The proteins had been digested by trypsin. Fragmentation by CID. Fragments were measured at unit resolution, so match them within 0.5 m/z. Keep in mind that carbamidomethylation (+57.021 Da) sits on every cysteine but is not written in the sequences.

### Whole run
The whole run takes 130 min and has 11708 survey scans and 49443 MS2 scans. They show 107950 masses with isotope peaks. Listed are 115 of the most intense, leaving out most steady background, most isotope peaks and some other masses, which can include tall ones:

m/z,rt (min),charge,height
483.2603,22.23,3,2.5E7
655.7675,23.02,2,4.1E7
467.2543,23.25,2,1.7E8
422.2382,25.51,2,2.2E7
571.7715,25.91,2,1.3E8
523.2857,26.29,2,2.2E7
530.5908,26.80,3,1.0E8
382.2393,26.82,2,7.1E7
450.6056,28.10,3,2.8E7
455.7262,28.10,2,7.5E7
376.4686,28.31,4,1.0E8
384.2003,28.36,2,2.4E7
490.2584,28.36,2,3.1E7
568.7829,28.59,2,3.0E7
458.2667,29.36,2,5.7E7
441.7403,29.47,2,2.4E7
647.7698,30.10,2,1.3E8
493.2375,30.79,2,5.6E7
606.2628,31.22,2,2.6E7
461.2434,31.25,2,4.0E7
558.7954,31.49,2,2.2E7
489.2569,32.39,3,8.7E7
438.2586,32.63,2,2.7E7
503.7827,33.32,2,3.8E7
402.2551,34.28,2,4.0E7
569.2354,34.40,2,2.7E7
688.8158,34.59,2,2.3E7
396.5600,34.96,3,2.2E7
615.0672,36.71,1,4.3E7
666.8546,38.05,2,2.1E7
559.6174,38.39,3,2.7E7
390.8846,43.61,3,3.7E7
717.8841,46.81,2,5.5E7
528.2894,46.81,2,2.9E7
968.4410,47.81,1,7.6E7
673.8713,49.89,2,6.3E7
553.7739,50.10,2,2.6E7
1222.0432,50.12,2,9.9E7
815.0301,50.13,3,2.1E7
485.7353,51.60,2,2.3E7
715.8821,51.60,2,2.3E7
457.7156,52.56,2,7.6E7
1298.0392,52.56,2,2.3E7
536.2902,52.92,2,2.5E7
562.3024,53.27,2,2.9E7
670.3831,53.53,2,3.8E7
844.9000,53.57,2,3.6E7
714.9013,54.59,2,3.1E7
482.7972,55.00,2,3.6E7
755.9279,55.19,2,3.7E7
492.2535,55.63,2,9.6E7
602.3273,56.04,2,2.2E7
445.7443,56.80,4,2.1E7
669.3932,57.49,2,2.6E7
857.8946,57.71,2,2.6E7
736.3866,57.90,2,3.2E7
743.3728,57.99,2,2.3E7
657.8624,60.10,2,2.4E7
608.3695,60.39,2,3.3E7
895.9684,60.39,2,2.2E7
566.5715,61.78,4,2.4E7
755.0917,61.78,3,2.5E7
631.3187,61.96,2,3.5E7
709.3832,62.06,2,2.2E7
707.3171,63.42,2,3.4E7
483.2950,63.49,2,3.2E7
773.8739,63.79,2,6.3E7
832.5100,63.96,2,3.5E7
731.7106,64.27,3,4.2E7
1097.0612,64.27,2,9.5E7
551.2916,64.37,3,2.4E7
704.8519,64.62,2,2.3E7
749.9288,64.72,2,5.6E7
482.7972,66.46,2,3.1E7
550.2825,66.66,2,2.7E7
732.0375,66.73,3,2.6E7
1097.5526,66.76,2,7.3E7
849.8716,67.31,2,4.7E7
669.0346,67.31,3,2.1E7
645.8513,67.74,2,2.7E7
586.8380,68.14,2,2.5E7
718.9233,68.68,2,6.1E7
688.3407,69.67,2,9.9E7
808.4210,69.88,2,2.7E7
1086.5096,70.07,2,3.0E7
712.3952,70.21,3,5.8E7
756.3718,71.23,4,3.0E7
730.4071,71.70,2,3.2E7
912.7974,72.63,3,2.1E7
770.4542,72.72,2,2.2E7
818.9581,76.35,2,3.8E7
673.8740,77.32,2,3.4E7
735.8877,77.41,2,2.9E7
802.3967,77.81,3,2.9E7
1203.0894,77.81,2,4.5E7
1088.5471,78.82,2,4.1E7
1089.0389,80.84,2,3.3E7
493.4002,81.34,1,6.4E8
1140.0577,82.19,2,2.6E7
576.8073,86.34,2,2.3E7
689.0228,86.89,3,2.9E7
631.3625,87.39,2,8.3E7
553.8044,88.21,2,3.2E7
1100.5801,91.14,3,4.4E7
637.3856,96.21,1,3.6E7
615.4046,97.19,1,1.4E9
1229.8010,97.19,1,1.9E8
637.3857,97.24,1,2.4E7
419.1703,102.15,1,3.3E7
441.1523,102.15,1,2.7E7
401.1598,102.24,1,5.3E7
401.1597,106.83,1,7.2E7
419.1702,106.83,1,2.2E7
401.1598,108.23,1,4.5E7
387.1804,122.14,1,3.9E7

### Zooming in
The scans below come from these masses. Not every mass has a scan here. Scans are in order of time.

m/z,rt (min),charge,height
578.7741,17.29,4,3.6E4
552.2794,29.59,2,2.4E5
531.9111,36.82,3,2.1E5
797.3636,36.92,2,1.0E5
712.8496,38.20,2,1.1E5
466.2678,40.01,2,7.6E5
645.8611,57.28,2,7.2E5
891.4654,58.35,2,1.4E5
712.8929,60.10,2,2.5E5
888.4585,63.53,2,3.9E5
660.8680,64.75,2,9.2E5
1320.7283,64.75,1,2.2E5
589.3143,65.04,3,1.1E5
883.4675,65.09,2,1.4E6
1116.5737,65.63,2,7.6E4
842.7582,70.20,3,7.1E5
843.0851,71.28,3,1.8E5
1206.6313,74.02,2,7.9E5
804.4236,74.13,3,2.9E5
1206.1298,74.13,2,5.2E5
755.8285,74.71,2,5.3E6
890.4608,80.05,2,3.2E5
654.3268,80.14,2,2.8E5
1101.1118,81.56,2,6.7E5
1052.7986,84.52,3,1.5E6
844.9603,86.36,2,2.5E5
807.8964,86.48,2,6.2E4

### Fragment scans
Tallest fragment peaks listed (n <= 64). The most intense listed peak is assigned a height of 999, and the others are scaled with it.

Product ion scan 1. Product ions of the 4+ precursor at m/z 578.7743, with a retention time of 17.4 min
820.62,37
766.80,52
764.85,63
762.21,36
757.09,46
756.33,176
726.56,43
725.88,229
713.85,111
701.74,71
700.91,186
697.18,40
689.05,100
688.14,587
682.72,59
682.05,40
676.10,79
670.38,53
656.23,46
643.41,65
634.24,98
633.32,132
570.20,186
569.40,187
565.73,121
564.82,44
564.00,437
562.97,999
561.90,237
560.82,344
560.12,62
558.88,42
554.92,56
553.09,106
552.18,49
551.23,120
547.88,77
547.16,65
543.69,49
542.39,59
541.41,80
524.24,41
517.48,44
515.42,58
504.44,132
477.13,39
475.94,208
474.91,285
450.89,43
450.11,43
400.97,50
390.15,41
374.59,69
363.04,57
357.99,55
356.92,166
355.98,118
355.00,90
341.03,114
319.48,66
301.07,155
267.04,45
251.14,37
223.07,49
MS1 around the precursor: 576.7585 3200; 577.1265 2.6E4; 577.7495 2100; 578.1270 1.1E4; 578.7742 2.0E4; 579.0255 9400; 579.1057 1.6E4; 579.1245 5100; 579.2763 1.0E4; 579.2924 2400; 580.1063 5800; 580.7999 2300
Putative IDs:
  HIGSSSSQQDEEKHEGVSSGVK (99%)
Peak labels: 688.14 y20^3+; 560.82 b15^3+; 725.88 y21^3+; 569.40 b6; 700.91 y13^2+; 633.32 y7; 551.23 b6-H2O; 553.09 y15^3+; 764.85 y14^2+; 552.18 b6-H2O M+1; 656.23 b7; 390.15 y4; 251.14 b2

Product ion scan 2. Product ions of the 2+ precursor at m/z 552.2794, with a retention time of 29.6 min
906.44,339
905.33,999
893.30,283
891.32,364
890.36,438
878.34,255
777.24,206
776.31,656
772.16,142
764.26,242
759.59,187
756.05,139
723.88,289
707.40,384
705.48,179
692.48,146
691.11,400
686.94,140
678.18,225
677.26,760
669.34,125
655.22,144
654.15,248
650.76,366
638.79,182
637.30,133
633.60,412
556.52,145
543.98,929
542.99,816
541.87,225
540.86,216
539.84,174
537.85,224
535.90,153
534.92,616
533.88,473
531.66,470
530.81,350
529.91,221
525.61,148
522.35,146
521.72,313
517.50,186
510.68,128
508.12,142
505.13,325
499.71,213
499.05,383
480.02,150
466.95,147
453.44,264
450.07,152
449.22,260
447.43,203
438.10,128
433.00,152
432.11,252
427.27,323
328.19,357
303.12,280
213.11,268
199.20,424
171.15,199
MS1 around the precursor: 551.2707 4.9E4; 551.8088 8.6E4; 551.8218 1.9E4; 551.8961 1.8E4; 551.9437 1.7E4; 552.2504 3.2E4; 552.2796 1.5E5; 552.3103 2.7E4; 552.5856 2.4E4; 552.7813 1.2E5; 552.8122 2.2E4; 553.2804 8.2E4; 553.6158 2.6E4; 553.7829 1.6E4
Putative IDs:
  VVEVNMEAGR (99%)
Peak labels: 905.33 y8; 542.99 prec-H2O^2+; 677.26 y6; 776.31 y7; 199.20 b2; 328.19 b3; 906.44 y8 M+1; 427.27 b4; 303.12 y3; 432.11 y4; 678.18 y6 M+1; 777.24 y7 M+1; 171.15 a2

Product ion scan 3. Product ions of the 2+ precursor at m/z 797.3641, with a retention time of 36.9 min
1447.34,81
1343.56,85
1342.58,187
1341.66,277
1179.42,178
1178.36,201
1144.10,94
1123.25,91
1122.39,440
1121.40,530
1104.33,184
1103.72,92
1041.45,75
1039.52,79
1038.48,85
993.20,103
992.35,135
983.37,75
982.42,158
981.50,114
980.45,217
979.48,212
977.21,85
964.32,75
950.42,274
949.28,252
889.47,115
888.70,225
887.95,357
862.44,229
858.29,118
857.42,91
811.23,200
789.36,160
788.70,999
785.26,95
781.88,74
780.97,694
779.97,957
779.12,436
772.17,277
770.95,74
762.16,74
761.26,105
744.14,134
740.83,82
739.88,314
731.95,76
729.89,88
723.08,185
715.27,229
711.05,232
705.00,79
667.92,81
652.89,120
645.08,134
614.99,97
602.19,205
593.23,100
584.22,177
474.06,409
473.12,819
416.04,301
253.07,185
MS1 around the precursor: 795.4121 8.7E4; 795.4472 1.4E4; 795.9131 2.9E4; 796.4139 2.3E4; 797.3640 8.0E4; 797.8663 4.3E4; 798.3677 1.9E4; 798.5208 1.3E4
Putative IDs:
  DHYTQSFLEPNDK (99%)
Peak labels: 788.70 prec-H2O^2+; 473.12 y4; 1121.40 b9; 1122.39 b9 M+1; 739.88 y12^2+; 416.04 b3; 1341.66 y11; 949.28 y8; 715.27 y6; 862.44 y7; 602.19 y5; 1178.36 y10; 1342.58 y11 M+1; 253.07 b2; 1104.33 b9-NH3; 1179.42 y10 M+1; 584.22 y5-H2O; 992.35 b8; 645.08 b5; 993.20 b8 M+1; 964.32 a8

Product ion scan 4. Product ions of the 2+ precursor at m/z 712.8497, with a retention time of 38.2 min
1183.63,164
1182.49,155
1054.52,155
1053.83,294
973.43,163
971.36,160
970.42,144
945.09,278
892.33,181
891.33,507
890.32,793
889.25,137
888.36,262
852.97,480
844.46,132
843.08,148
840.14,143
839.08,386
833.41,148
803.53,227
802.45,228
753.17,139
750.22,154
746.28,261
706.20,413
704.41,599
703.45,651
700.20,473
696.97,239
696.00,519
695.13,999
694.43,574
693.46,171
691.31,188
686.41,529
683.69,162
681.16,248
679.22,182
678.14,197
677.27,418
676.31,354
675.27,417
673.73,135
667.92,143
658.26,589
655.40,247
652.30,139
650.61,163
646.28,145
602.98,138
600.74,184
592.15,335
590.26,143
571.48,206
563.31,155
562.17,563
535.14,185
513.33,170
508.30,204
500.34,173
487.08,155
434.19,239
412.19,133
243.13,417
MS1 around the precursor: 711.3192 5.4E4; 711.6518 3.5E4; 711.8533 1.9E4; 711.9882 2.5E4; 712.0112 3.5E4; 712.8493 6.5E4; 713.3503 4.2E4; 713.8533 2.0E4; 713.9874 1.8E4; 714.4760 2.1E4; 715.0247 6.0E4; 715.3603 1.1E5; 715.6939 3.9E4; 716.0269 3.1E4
Putative IDs:
  LEEYGSAIQDATK (99%)
Peak labels: 890.32 y9; 703.45 prec-H2O^2+; 562.17 y5; 891.33 y9 M+1; 243.13 b2; 675.27 y6; 592.15 b5; 746.28 y7; 434.19 y4; 535.14 b4; 973.43 b9-H2O; 563.31 y5 M+1; 1182.49 y11; 750.22 b7; 833.41 y8

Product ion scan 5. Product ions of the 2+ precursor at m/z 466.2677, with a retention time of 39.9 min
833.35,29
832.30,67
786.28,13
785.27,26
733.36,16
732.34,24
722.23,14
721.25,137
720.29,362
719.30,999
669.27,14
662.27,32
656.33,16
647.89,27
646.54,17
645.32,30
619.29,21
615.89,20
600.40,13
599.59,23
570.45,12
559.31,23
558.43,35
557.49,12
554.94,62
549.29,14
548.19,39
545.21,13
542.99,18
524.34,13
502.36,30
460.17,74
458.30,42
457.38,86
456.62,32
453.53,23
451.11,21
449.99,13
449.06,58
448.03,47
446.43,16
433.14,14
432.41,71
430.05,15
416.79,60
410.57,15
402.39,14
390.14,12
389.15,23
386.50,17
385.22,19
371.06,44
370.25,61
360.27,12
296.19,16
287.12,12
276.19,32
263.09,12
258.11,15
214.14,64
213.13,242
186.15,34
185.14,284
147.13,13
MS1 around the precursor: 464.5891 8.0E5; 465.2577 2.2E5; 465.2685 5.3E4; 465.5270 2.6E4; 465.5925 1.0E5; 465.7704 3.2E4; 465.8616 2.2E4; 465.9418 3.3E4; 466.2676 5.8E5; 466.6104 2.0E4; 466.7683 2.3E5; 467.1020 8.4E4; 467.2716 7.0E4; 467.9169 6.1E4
Putative IDs:
  VLGCLLEK (99%)
Peak labels: 719.30 y6; 720.29 y6 M+1; 185.14 a2; 213.13 b2; 457.38 prec-H2O^2+; 832.30 y7; 416.79 y7^2+; 662.27 y5; 276.19 y2; 502.36 y4; 645.32 y5-NH3; 833.35 y7 M+1; 785.27 b7; 389.15 y3; 786.28 b7 M+1

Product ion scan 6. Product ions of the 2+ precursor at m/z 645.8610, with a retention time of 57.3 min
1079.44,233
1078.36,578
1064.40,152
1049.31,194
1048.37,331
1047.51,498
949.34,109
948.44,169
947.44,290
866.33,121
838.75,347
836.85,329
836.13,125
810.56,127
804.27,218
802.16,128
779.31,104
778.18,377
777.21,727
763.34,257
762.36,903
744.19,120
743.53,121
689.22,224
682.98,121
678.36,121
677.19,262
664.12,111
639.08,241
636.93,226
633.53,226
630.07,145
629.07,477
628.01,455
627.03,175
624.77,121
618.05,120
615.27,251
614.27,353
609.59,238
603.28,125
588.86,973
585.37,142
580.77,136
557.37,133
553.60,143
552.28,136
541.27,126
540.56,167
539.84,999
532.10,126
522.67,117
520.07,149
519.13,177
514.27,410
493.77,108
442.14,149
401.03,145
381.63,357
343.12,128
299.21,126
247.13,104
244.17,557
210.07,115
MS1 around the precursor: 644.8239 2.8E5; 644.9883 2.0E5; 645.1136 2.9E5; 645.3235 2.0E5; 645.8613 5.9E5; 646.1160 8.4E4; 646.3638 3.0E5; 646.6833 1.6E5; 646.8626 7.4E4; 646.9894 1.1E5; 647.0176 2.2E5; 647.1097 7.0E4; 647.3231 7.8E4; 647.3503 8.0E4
Putative IDs:
  IVMGLYGDVVPK (99%)
Peak labels: 539.84 y10^2+; 777.21 y7; 1078.36 y10; 244.17 y2; 1047.51 b10; 514.27 b5; 778.18 y7 M+1; 614.27 y6; 1048.37 b10 M+1; 947.44 y9; 677.19 b6; 1079.44 y10 M+1; 636.93 prec-H2O^2+; 442.14 y4; 401.03 b4; 557.37 y5; 343.12 y3; 678.36 b6 M+1

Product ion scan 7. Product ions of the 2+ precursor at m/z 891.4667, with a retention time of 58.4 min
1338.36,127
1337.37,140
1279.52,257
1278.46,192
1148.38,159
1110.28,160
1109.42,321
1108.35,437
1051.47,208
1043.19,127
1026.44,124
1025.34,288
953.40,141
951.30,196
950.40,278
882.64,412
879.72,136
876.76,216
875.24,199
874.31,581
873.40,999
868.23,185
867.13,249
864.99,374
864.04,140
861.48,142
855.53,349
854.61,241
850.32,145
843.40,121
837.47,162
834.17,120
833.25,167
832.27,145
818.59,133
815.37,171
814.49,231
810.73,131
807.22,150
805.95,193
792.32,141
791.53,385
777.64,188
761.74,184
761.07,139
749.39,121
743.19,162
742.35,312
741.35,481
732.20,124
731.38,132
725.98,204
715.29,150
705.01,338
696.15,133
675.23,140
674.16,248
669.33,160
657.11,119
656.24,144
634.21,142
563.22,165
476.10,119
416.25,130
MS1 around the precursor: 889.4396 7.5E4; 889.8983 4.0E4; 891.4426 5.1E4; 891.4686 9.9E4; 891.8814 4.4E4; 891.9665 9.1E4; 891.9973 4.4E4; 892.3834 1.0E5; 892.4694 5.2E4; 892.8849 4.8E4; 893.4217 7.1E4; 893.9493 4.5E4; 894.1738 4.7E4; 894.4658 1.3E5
Putative IDs:
  SGM[+15.9949]VLGLGTGSTAAFAVAR (99%)
Peak labels: 1108.35 y12; 882.64 prec-H2O^2+; 705.01 y7; 1109.42 y12 M+1; 950.40 y10; 674.16 b7; 1051.47 y11; 951.30 y10 M+1; 1278.46 y14; 563.22 y5; 1148.38 b13; 832.27 b9; 656.24 b7-H2O; 634.21 y6; 675.23 b7 M+1; 731.38 b8; 416.25 y4; 476.10 a5

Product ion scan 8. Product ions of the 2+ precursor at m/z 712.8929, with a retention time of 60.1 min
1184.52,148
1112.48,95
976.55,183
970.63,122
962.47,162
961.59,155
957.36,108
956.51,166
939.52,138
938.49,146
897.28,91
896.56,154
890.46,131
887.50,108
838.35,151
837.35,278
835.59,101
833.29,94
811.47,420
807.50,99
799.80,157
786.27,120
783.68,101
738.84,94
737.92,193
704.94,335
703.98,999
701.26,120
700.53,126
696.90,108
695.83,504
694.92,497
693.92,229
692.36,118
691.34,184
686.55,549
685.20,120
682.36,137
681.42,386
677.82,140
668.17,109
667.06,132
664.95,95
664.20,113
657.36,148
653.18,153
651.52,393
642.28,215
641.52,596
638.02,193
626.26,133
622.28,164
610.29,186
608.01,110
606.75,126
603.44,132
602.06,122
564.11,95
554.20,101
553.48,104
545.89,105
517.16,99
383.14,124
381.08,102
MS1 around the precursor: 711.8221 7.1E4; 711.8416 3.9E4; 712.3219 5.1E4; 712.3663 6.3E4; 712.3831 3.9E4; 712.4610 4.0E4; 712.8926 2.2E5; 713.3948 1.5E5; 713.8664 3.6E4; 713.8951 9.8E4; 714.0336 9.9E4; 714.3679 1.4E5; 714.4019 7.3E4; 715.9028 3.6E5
Putative IDs:
  QLASSTPVFIFSK (70%)
  PVDRNRPKGEQK as its M+1 isotope (5%)
Different peptides fit this precursor.
Peak labels, taking the likeliest candidate: 703.98 prec-H2O^2+; 641.52 y5; 837.35 y7; 838.35 y7 M+1; 938.49 y8; 383.14 b4-NH3; 685.20 b7; 381.08 y3; 1112.48 y10

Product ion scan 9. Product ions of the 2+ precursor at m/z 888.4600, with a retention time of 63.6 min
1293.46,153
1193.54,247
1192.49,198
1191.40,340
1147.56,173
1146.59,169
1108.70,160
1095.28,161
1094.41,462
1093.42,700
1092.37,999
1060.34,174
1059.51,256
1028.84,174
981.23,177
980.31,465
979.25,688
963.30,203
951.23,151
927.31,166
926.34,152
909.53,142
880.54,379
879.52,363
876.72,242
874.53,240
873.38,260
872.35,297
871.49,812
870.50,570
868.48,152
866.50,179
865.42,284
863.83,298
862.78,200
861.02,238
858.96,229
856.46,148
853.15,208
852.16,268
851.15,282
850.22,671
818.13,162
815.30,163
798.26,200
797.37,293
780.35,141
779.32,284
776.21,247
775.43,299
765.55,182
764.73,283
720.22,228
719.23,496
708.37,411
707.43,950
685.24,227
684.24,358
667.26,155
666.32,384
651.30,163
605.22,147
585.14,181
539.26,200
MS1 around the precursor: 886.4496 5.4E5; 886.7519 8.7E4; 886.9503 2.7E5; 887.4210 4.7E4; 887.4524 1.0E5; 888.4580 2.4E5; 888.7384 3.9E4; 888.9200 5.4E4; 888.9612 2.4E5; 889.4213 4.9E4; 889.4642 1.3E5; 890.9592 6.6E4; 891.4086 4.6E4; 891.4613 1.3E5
Putative IDs:
  ILEQTVLEMNEDLTK (99%)
Peak labels: 1092.37 y9; 1093.42 y9 M+1; 979.25 y8; 850.22 y7; 719.23 y6; 980.31 y8 M+1; 666.32 b6-H2O; 879.52 prec-H2O^2+; 684.24 b6; 1191.40 y10; 775.43 y13^2+; 797.37 b7; 779.32 b7-H2O; 851.15 y7 M+1; 720.22 y6 M+1; 1192.49 y10 M+1; 585.14 b5; 926.34 b8; 605.22 y5

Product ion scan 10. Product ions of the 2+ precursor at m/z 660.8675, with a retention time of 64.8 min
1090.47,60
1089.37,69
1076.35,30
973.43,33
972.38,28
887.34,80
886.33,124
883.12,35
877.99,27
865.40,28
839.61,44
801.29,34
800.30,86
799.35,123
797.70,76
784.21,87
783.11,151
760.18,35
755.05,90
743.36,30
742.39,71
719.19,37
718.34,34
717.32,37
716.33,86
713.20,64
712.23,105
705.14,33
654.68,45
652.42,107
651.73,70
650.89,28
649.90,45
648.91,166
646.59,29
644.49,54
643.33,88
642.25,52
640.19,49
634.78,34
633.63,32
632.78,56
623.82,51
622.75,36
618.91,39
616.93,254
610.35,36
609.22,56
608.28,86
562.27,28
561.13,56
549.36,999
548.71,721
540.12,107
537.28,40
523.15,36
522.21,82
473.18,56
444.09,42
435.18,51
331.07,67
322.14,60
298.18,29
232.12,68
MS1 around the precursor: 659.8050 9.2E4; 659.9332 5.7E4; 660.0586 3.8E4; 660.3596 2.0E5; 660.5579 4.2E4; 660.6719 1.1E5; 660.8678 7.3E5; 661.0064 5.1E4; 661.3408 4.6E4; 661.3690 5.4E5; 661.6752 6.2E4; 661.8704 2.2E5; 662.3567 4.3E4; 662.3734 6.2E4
Putative IDs:
  [-17.0265]-QIPLSGPNSIVGR (99%)
Peak labels: 548.71 y11^2+; 886.33 y9; 799.35 y8; 522.21 b5; 887.34 y9 M+1; 742.39 y7; 1089.37 b11; 232.12 y2; 331.07 y3; 322.14 b3; 1090.47 b11 M+1; 561.13 b6-H2O; 435.18 b4; 523.15 b5 M+1; 973.43 b10-NH3; 743.36 y7 M+1; 972.38 b10-H2O

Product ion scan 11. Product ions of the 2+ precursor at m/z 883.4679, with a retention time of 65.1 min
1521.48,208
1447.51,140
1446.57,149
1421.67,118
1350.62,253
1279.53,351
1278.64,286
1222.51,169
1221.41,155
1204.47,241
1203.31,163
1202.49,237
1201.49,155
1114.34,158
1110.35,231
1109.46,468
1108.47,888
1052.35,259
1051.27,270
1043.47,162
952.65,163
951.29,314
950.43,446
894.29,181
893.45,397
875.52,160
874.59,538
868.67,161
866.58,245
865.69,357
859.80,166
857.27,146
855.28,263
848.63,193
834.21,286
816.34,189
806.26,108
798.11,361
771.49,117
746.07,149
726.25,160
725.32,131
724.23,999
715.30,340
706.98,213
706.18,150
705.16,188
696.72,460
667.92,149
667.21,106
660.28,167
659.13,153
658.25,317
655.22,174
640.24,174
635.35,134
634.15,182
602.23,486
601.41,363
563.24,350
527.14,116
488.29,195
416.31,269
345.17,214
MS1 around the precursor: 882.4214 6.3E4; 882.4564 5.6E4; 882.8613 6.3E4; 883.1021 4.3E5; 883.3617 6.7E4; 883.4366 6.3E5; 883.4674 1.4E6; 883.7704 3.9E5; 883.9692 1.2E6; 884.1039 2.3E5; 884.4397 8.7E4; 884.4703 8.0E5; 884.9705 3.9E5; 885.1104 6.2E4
Against scan 7, the neutral mass is about 16.00 Da lighter. The peaks in common include scan 7's y4, y5, y6, y10, y12 and y14. Shifted by that mass: scan 7's b7 to 658.25, b8 to 715.30, b9 to 816.34.
Putative IDs:
  SGMVLGLGTGSTAAFAVAR (99%)
Peak labels: 1108.47 y12; 874.59 prec-H2O^2+; 1109.46 y12 M+1; 696.72 y15^2+; 950.43 y10; 893.45 y9; 563.24 y5; 715.30 b8; 658.25 b7; 951.29 y10 M+1; 1278.64 y14; 416.31 y4; 855.28 b10-H2O; 1350.62 b15; 345.17 y3; 488.29 b5; 816.34 b9; 634.15 y6; 894.29 y9 M+1; 640.24 b7-H2O; 1043.47 b12-H2O; 659.13 b7 M+1; 746.07 y16^2+; 1421.67 b16; 527.14 b6-H2O; 806.26 y8

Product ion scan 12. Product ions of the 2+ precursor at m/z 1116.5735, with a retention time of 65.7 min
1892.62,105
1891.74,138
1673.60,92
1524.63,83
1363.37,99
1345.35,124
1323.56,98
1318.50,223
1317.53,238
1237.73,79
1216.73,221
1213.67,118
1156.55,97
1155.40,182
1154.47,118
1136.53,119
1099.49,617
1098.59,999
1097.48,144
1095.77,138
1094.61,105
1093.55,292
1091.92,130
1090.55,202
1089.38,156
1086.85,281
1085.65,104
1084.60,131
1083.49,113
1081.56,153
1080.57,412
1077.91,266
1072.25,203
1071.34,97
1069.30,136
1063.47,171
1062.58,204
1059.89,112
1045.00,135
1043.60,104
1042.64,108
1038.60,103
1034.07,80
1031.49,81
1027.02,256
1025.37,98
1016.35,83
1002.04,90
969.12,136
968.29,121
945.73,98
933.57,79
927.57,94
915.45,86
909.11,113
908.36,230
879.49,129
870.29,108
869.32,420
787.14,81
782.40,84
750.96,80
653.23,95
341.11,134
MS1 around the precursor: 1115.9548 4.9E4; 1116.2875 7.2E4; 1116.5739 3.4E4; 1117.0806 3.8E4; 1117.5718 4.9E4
Putative IDs:
  SGTLTVDLQYADVSELQAPPK (99%)
Peak labels: 869.32 y8; 1317.53 y12; 1318.50 y12 M+1; 1891.74 b18; 341.11 y3 or b4-H2O; 968.29 y9; 1136.53 y11-H2O; 1154.47 y11; 1083.49 y10; 870.29 y8 M+1; 1892.62 b18 M+1; 1363.37 b13; 653.23 y6; 1673.60 y15; 915.45 b9; 782.40 y7; 787.14 b8

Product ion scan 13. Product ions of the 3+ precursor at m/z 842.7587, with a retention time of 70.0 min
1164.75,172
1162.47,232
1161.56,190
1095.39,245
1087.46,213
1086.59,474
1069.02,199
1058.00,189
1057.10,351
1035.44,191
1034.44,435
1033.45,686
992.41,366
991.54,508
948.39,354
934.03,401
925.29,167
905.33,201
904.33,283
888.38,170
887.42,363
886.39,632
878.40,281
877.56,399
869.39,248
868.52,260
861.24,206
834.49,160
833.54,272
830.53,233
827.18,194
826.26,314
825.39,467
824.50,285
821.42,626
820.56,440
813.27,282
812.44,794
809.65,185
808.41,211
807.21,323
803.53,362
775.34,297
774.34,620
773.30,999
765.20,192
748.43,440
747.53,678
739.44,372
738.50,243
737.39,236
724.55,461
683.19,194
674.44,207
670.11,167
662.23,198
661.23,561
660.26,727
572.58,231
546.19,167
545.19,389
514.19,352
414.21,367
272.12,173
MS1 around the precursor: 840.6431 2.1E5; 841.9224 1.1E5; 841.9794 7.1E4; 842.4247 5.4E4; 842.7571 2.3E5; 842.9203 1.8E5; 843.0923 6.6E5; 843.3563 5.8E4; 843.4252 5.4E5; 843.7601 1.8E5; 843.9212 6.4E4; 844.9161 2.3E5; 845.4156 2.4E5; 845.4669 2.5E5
Putative IDs:
  TPADVKEYPNSYQFIIDMPGLK (90%)
Peak labels: 773.30 y7; 660.26 y6; 1033.45 y9; 747.53 b13^2+; 886.39 y8; 774.34 y7 M+1; 991.54 b17^2+; 1034.44 y9 M+1; 934.03 b16^2+; 877.56 b15^2+; 545.19 y5; 414.21 y4; 887.42 y8 M+1; 1057.10 b18^2+; 904.33 b8; 674.44 b12-H2O^2+; 905.33 b8 M+1; 683.19 b12^2+; 1161.56 y10; 1164.75 y20^2+; 546.19 y5 M+1

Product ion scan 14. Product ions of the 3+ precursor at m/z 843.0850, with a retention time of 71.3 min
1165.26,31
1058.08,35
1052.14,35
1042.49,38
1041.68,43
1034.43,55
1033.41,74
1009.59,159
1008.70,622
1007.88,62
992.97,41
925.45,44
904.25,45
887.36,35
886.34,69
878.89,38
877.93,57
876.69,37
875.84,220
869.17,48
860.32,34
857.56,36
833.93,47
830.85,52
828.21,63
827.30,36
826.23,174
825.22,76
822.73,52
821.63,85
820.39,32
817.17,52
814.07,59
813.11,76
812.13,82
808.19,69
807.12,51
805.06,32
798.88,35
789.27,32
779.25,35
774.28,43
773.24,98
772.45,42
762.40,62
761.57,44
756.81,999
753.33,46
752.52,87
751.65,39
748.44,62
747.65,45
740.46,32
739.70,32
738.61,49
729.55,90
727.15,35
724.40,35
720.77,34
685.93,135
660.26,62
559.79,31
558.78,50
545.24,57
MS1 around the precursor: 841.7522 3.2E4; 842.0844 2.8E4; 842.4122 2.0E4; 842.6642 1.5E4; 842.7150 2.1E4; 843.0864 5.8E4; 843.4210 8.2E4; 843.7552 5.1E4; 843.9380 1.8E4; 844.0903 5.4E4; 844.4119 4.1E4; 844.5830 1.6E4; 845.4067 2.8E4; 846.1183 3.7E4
Against scan 13, this peptide measures about 0.98 Da heavier. The peaks in common include scan 13's b8, y5, y6, y7 and y9.
Putative IDs:
  TPADVKEYPN[+0.9840]SYQFIIDMPGLK (50%)
  TPADVKEYPNSYQ[+0.9840]FIIDMPGLK (10%)
The doubt is over which residue is modified.
Peak labels, taking the likeliest candidate: 773.24 y7; 821.63 b14^2+; 812.13 y14^2+ or b14-H2O^2+; 1033.41 y9; 660.26 y6; 545.24 y5; 1034.43 y9 M+1; 904.25 b8; 774.28 y7 M+1

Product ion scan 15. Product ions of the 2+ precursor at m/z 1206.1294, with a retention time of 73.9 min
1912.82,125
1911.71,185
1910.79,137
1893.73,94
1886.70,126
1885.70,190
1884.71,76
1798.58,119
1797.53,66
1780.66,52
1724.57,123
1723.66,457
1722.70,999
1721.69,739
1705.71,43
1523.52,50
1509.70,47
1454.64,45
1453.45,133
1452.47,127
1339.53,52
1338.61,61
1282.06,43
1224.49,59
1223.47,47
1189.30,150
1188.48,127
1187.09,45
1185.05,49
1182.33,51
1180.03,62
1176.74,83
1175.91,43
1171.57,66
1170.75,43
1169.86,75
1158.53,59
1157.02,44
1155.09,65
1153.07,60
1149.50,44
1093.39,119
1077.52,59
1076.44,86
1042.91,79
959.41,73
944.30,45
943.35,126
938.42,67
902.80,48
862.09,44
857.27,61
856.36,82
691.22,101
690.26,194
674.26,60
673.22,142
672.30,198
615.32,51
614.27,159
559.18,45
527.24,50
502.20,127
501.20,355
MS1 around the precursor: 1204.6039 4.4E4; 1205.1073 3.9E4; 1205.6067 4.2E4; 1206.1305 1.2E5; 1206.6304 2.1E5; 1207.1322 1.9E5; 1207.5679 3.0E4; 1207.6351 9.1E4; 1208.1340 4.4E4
Putative IDs:
  LLTQAYPTANDFGYEILPSAVK (99%)
Peak labels: 1721.69 y16; 501.20 y5; 672.30 b6-H2O; 690.26 b6; 1911.71 b17 M+1; 614.27 y6; 1910.79 b17; 1453.45 y13 M+1; 1452.47 y13; 502.20 y5 M+1; 1188.48 b11; 943.35 y17^2+; 1093.39 y20^2+; 691.22 b6 M+1; 1893.73 b17-NH3; 1076.44 y10; 856.36 y8; 1884.71 y17; 959.41 b9; 1171.57 b11-NH3; 1338.61 y12; 1077.52 y10 M+1; 1780.66 b16-NH3; 1339.53 y12 M+1; 615.32 y6 M+1; 1523.52 y14; 527.24 b5; 1223.47 y11; 1149.50 y21^2+

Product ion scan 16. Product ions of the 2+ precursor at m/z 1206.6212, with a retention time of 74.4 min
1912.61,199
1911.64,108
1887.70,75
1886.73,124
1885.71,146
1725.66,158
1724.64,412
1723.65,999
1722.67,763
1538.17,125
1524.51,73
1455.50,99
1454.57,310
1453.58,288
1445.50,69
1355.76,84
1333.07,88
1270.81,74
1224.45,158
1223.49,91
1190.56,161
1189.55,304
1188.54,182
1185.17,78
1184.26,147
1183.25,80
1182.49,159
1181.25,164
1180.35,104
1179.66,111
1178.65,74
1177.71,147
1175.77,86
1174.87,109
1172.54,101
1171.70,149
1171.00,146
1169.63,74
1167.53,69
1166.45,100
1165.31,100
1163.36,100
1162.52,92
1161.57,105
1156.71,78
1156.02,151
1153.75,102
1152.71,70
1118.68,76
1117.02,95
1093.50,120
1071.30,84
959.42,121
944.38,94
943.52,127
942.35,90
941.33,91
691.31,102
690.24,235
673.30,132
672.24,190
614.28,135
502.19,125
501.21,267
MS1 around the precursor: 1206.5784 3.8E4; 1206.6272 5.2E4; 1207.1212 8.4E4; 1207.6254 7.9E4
Relative to scan 15, this peptide measures about 0.98 Da heavier. Recurring here: that scan's b6, b9, y5, y6, y11, y17^2+ and y20^2+.
Putative IDs:
  LLTQAYPTAN[+0.9840]DFGYEILPSAVK (75%)
Peak labels: 1723.65 y16 M+1; 1722.67 y16; 1454.57 y13 M+1; 1189.55 b11; 1453.58 y13; 501.21 y5; 690.24 b6; 672.24 b6-H2O; 1190.56 b11 M+1; 1885.71 y17; 614.28 y6; 943.52 y17^2+; 1886.73 y17 M+1; 959.42 b9; 1093.50 y20^2+; 691.31 b6 M+1; 941.33 b9-H2O; 1223.49 y11; 1524.51 y14

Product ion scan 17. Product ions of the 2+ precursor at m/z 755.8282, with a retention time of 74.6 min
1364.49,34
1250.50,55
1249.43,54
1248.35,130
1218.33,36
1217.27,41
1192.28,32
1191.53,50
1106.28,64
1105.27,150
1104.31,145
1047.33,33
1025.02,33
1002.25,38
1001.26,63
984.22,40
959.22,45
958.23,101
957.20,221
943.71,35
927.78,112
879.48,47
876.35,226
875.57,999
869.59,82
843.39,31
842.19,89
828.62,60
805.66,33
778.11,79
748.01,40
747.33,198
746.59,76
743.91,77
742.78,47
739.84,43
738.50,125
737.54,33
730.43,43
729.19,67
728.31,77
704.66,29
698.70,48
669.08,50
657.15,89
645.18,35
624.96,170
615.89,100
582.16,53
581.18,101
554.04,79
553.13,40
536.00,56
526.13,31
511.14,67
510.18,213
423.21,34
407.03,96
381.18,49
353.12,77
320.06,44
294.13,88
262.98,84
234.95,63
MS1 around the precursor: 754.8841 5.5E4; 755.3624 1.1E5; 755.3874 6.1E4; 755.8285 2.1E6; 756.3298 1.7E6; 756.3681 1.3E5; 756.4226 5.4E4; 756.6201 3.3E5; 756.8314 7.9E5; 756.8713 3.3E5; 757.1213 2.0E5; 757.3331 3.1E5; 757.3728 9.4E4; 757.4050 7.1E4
Putative IDs:
  DFGSFDNFASEFK (99%)
Peak labels: 957.20 y8; 510.18 y4; 624.96 y11^2+; 1104.31 y9; 1248.35 y11; 581.18 y5; 958.23 y8 M+1; 615.89 y11-H2O^2+; 407.03 b4; 842.19 y7; 294.13 y2; 262.98 b2; 554.04 b5; 728.31 y6; 511.14 y4 M+1; 1001.26 b9; 234.95 a2; 536.00 b5-H2O; 1249.43 y11 M+1; 1191.53 y10; 669.08 b6; 320.06 b3; 1217.27 b11; 984.22 b9-NH3; 1002.25 b9 M+1; 1218.33 b11 M+1; 423.21 y3; 1364.49 b12; 843.39 y7 M+1; 526.13 a5

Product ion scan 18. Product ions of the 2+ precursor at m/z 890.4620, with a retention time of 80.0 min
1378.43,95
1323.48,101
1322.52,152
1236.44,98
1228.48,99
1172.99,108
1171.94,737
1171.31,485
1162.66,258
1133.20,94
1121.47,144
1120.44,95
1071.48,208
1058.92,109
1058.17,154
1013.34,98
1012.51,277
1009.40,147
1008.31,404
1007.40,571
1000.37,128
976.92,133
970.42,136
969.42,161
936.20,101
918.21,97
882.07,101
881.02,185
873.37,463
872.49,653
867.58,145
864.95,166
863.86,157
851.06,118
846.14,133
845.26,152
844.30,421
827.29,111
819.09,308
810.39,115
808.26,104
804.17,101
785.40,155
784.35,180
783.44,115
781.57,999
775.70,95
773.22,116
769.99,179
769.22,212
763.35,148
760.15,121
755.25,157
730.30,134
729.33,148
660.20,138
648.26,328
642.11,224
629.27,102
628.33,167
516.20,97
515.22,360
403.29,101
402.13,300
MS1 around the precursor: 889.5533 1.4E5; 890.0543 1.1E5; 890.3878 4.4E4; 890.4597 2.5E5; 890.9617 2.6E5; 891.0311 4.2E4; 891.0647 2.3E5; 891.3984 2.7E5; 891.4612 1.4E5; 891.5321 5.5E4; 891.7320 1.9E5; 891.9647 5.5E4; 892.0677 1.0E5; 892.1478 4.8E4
Putative IDs:
  ELSQSDIYDTLLNLR (99%)
Peak labels: 1007.40 y8; 844.30 y7; 1008.31 y8 M+1; 515.22 y4; 402.13 y3; 642.11 b6-H2O; 628.33 y5; 755.25 b7-H2O; 845.26 y7 M+1; 1322.52 y11; 729.33 y6; 660.20 b6; 773.22 b7; 936.20 b8; 1323.48 y11 M+1; 403.29 y3 M+1; 516.20 y4 M+1; 1120.44 y9; 1378.43 b12

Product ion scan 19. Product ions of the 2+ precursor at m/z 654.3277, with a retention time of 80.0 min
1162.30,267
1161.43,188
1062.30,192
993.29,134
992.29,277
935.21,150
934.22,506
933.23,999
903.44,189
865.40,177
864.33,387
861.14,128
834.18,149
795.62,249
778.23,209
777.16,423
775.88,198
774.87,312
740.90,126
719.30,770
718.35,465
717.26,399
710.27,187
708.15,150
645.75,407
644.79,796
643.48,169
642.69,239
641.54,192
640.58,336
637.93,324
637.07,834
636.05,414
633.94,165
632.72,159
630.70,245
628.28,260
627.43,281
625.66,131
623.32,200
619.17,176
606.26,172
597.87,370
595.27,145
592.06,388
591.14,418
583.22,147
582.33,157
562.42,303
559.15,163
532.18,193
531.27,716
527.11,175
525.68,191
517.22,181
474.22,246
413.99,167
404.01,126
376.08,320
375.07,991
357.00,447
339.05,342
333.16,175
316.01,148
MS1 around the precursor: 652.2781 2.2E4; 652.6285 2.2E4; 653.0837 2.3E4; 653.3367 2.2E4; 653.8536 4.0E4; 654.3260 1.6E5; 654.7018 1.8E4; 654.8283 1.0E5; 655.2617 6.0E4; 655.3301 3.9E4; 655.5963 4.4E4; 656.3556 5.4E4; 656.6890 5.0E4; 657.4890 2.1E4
Putative IDs:
  [+42.0106]-AAMQFWGVEVK (99%)
Peak labels: 933.23 b8; 375.07 y3; 531.27 y5; 934.22 b8 M+1; 777.16 b6; 591.14 b5; 717.26 y6; 864.33 y7; 597.87 y10^2+; 376.08 y3 M+1; 562.42 y9^2+; 992.29 y8; 474.22 y4; 778.23 b6 M+1; 532.18 y5 M+1; 1062.30 b9; 1161.43 b10; 865.40 y7 M+1; 834.18 b7; 316.01 b3; 993.29 y8 M+1

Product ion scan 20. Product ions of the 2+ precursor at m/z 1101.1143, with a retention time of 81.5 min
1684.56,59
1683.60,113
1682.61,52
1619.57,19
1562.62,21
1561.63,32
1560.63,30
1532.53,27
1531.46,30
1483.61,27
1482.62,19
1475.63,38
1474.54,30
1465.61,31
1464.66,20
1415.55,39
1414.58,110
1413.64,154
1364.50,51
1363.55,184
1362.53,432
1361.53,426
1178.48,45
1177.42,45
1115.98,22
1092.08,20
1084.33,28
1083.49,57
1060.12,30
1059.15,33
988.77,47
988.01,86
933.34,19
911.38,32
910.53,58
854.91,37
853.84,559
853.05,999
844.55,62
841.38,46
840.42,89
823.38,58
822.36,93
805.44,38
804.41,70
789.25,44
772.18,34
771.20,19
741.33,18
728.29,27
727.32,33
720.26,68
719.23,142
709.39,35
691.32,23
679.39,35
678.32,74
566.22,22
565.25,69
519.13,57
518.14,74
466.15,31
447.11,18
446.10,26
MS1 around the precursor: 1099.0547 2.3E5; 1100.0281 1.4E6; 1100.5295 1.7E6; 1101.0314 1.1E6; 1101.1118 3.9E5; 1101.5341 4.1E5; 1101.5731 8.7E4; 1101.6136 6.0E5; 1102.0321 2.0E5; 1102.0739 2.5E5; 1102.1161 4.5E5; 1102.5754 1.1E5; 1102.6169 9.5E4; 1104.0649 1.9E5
Putative IDs:
  VALVLSGSLPSPFTISQTDLR (90%)
Peak labels: 853.05 y16^2+; 1362.53 y12 M+1; 1361.53 y12; 719.23 y6; 822.36 b9-H2O; 840.42 b9; 565.25 b6-H2O; 720.26 y6 M+1; 823.38 b9-H2O M+1; 841.38 b9 M+1; 1177.42 y10; 709.39 b8-H2O; 727.32 b8; 1561.63 y14; 1474.54 y13; 566.22 b6-H2O M+1; 1562.62 y14 M+1; 1092.08 prec-H2O^2+; 1464.66 b15-H2O; 1482.62 b15; 933.34 y8

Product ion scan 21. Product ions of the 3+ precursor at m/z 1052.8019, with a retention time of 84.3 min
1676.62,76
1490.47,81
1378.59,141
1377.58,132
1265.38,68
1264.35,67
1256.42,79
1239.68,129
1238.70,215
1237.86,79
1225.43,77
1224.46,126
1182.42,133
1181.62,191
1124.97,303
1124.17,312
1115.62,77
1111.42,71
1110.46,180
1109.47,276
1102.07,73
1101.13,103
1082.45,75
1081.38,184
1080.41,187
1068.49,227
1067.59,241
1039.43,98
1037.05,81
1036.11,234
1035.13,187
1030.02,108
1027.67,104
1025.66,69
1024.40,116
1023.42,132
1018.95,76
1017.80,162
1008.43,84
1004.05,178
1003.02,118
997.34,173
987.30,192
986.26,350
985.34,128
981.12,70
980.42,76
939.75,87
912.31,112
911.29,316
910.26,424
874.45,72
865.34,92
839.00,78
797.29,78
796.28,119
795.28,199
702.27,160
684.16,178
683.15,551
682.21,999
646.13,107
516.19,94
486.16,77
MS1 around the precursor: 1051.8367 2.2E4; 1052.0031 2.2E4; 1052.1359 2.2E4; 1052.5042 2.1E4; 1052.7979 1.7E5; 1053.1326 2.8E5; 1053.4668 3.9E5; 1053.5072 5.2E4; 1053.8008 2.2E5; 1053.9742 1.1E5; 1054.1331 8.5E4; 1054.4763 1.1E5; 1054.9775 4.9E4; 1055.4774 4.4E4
Putative IDs:
  QEVECPDDQYILDAAEEAGIDLPYSCR (90%)
Peak labels: 682.21 y5; 683.15 y5 M+1; 910.26 y7; 911.29 y7 M+1; 1124.17 b20^2+; 1067.59 b19^2+; 795.28 y6; 1181.62 b21^2+; 1080.41 y9; 1378.59 b11 M+1; 1023.42 y8; 1377.58 b11; 796.28 y6 M+1; 1030.02 b18-H2O^2+; 646.13 b5; 1039.43 b18^2+; 865.34 b15-H2O^2+; 1490.47 b12; 1256.42 y22^2+; 1237.86 b22^2+; 839.00 b14^2+; 486.16 b4; 1676.62 b14; 874.45 b15^2+; 1264.35 b10

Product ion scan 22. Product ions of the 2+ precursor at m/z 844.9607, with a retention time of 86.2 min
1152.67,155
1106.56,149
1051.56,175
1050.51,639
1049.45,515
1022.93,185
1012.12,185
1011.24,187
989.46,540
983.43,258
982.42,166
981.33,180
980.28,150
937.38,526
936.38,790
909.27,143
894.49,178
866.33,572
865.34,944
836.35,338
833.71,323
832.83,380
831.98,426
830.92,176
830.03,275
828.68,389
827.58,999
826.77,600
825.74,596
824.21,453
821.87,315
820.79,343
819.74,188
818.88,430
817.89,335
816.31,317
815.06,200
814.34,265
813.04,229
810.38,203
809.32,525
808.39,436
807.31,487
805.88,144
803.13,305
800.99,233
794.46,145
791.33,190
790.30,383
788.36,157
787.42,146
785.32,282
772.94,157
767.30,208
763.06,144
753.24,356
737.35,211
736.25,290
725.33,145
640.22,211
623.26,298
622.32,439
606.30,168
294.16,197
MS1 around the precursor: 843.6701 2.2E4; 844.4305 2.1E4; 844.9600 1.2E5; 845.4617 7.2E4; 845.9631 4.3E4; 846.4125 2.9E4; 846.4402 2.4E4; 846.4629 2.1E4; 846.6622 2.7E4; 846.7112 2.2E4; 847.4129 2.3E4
Putative IDs:
  ANINNLLAGWTQVFK (99%)
Peak labels: 865.34 y7; 936.38 y8; 866.33 y7 M+1; 937.38 y8 M+1; 809.32 y14^2+; 1049.45 y9; 824.21 b8; 622.32 y5; 753.24 b7; 736.25 b7-NH3; 640.22 b6; 294.16 y2

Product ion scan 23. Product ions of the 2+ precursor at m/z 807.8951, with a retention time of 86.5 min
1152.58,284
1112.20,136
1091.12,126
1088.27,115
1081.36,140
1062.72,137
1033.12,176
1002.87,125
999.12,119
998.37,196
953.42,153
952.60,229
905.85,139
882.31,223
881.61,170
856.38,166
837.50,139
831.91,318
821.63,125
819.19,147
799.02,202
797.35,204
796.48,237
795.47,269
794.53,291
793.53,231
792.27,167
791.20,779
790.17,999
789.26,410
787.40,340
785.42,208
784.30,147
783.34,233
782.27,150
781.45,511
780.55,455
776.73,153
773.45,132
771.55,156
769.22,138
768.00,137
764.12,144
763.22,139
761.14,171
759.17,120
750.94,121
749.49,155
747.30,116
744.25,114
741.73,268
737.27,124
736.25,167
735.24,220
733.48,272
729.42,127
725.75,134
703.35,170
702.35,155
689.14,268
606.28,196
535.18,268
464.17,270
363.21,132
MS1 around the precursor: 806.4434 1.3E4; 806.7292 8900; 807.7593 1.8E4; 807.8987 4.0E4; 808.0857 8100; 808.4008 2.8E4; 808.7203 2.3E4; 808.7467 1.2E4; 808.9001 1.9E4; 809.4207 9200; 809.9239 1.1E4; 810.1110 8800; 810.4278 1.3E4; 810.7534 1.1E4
Putative IDs:
  ELVYDLFEAATGMR (90%)
Peak labels: 464.17 y4; 535.18 y5; 882.31 y8; 735.24 y7; 799.02 prec-H2O^2+; 606.28 y6; 363.21 y3

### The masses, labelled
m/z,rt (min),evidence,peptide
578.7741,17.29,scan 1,HIGSSSSQQDEEKHEGVSSGVK
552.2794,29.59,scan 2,VVEVNMEAGR
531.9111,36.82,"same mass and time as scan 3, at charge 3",DHYTQSFLEPNDK
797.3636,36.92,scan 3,DHYTQSFLEPNDK
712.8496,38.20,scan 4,LEEYGSAIQDATK
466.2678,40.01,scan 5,VLGCLLEK
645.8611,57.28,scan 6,IVMGLYGDVVPK
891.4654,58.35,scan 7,SGM[+15.9949]VLGLGTGSTAAFAVAR
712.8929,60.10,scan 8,QLASSTPVFIFSK (uncertain)
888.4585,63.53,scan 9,ILEQTVLEMNEDLTK
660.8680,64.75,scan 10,[-17.0265]-QIPLSGPNSIVGR
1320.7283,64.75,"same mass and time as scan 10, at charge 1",[-17.0265]-QIPLSGPNSIVGR
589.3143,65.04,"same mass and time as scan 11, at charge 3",SGMVLGLGTGSTAAFAVAR
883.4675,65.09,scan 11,SGMVLGLGTGSTAAFAVAR
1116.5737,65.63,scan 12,SGTLTVDLQYADVSELQAPPK
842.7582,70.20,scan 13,TPADVKEYPNSYQFIIDMPGLK
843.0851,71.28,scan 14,TPADVKEYPN[+0.9840]SYQFIIDMPGLK (uncertain)
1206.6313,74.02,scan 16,LLTQAYPTAN[+0.9840]DFGYEILPSAVK (uncertain)
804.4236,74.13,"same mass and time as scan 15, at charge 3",LLTQAYPTANDFGYEILPSAVK
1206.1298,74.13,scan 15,LLTQAYPTANDFGYEILPSAVK
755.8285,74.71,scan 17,DFGSFDNFASEFK
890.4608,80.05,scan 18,ELSQSDIYDTLLNLR
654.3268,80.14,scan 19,[+42.0106]-AAMQFWGVEVK
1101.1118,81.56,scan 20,VALVLSGSLPSPFTISQTDLR
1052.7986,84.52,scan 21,QEVECPDDQYILDAAEEAGIDLPYSCR
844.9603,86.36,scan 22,ANINNLLAGWTQVFK
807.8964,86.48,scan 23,ELVYDLFEAATGMR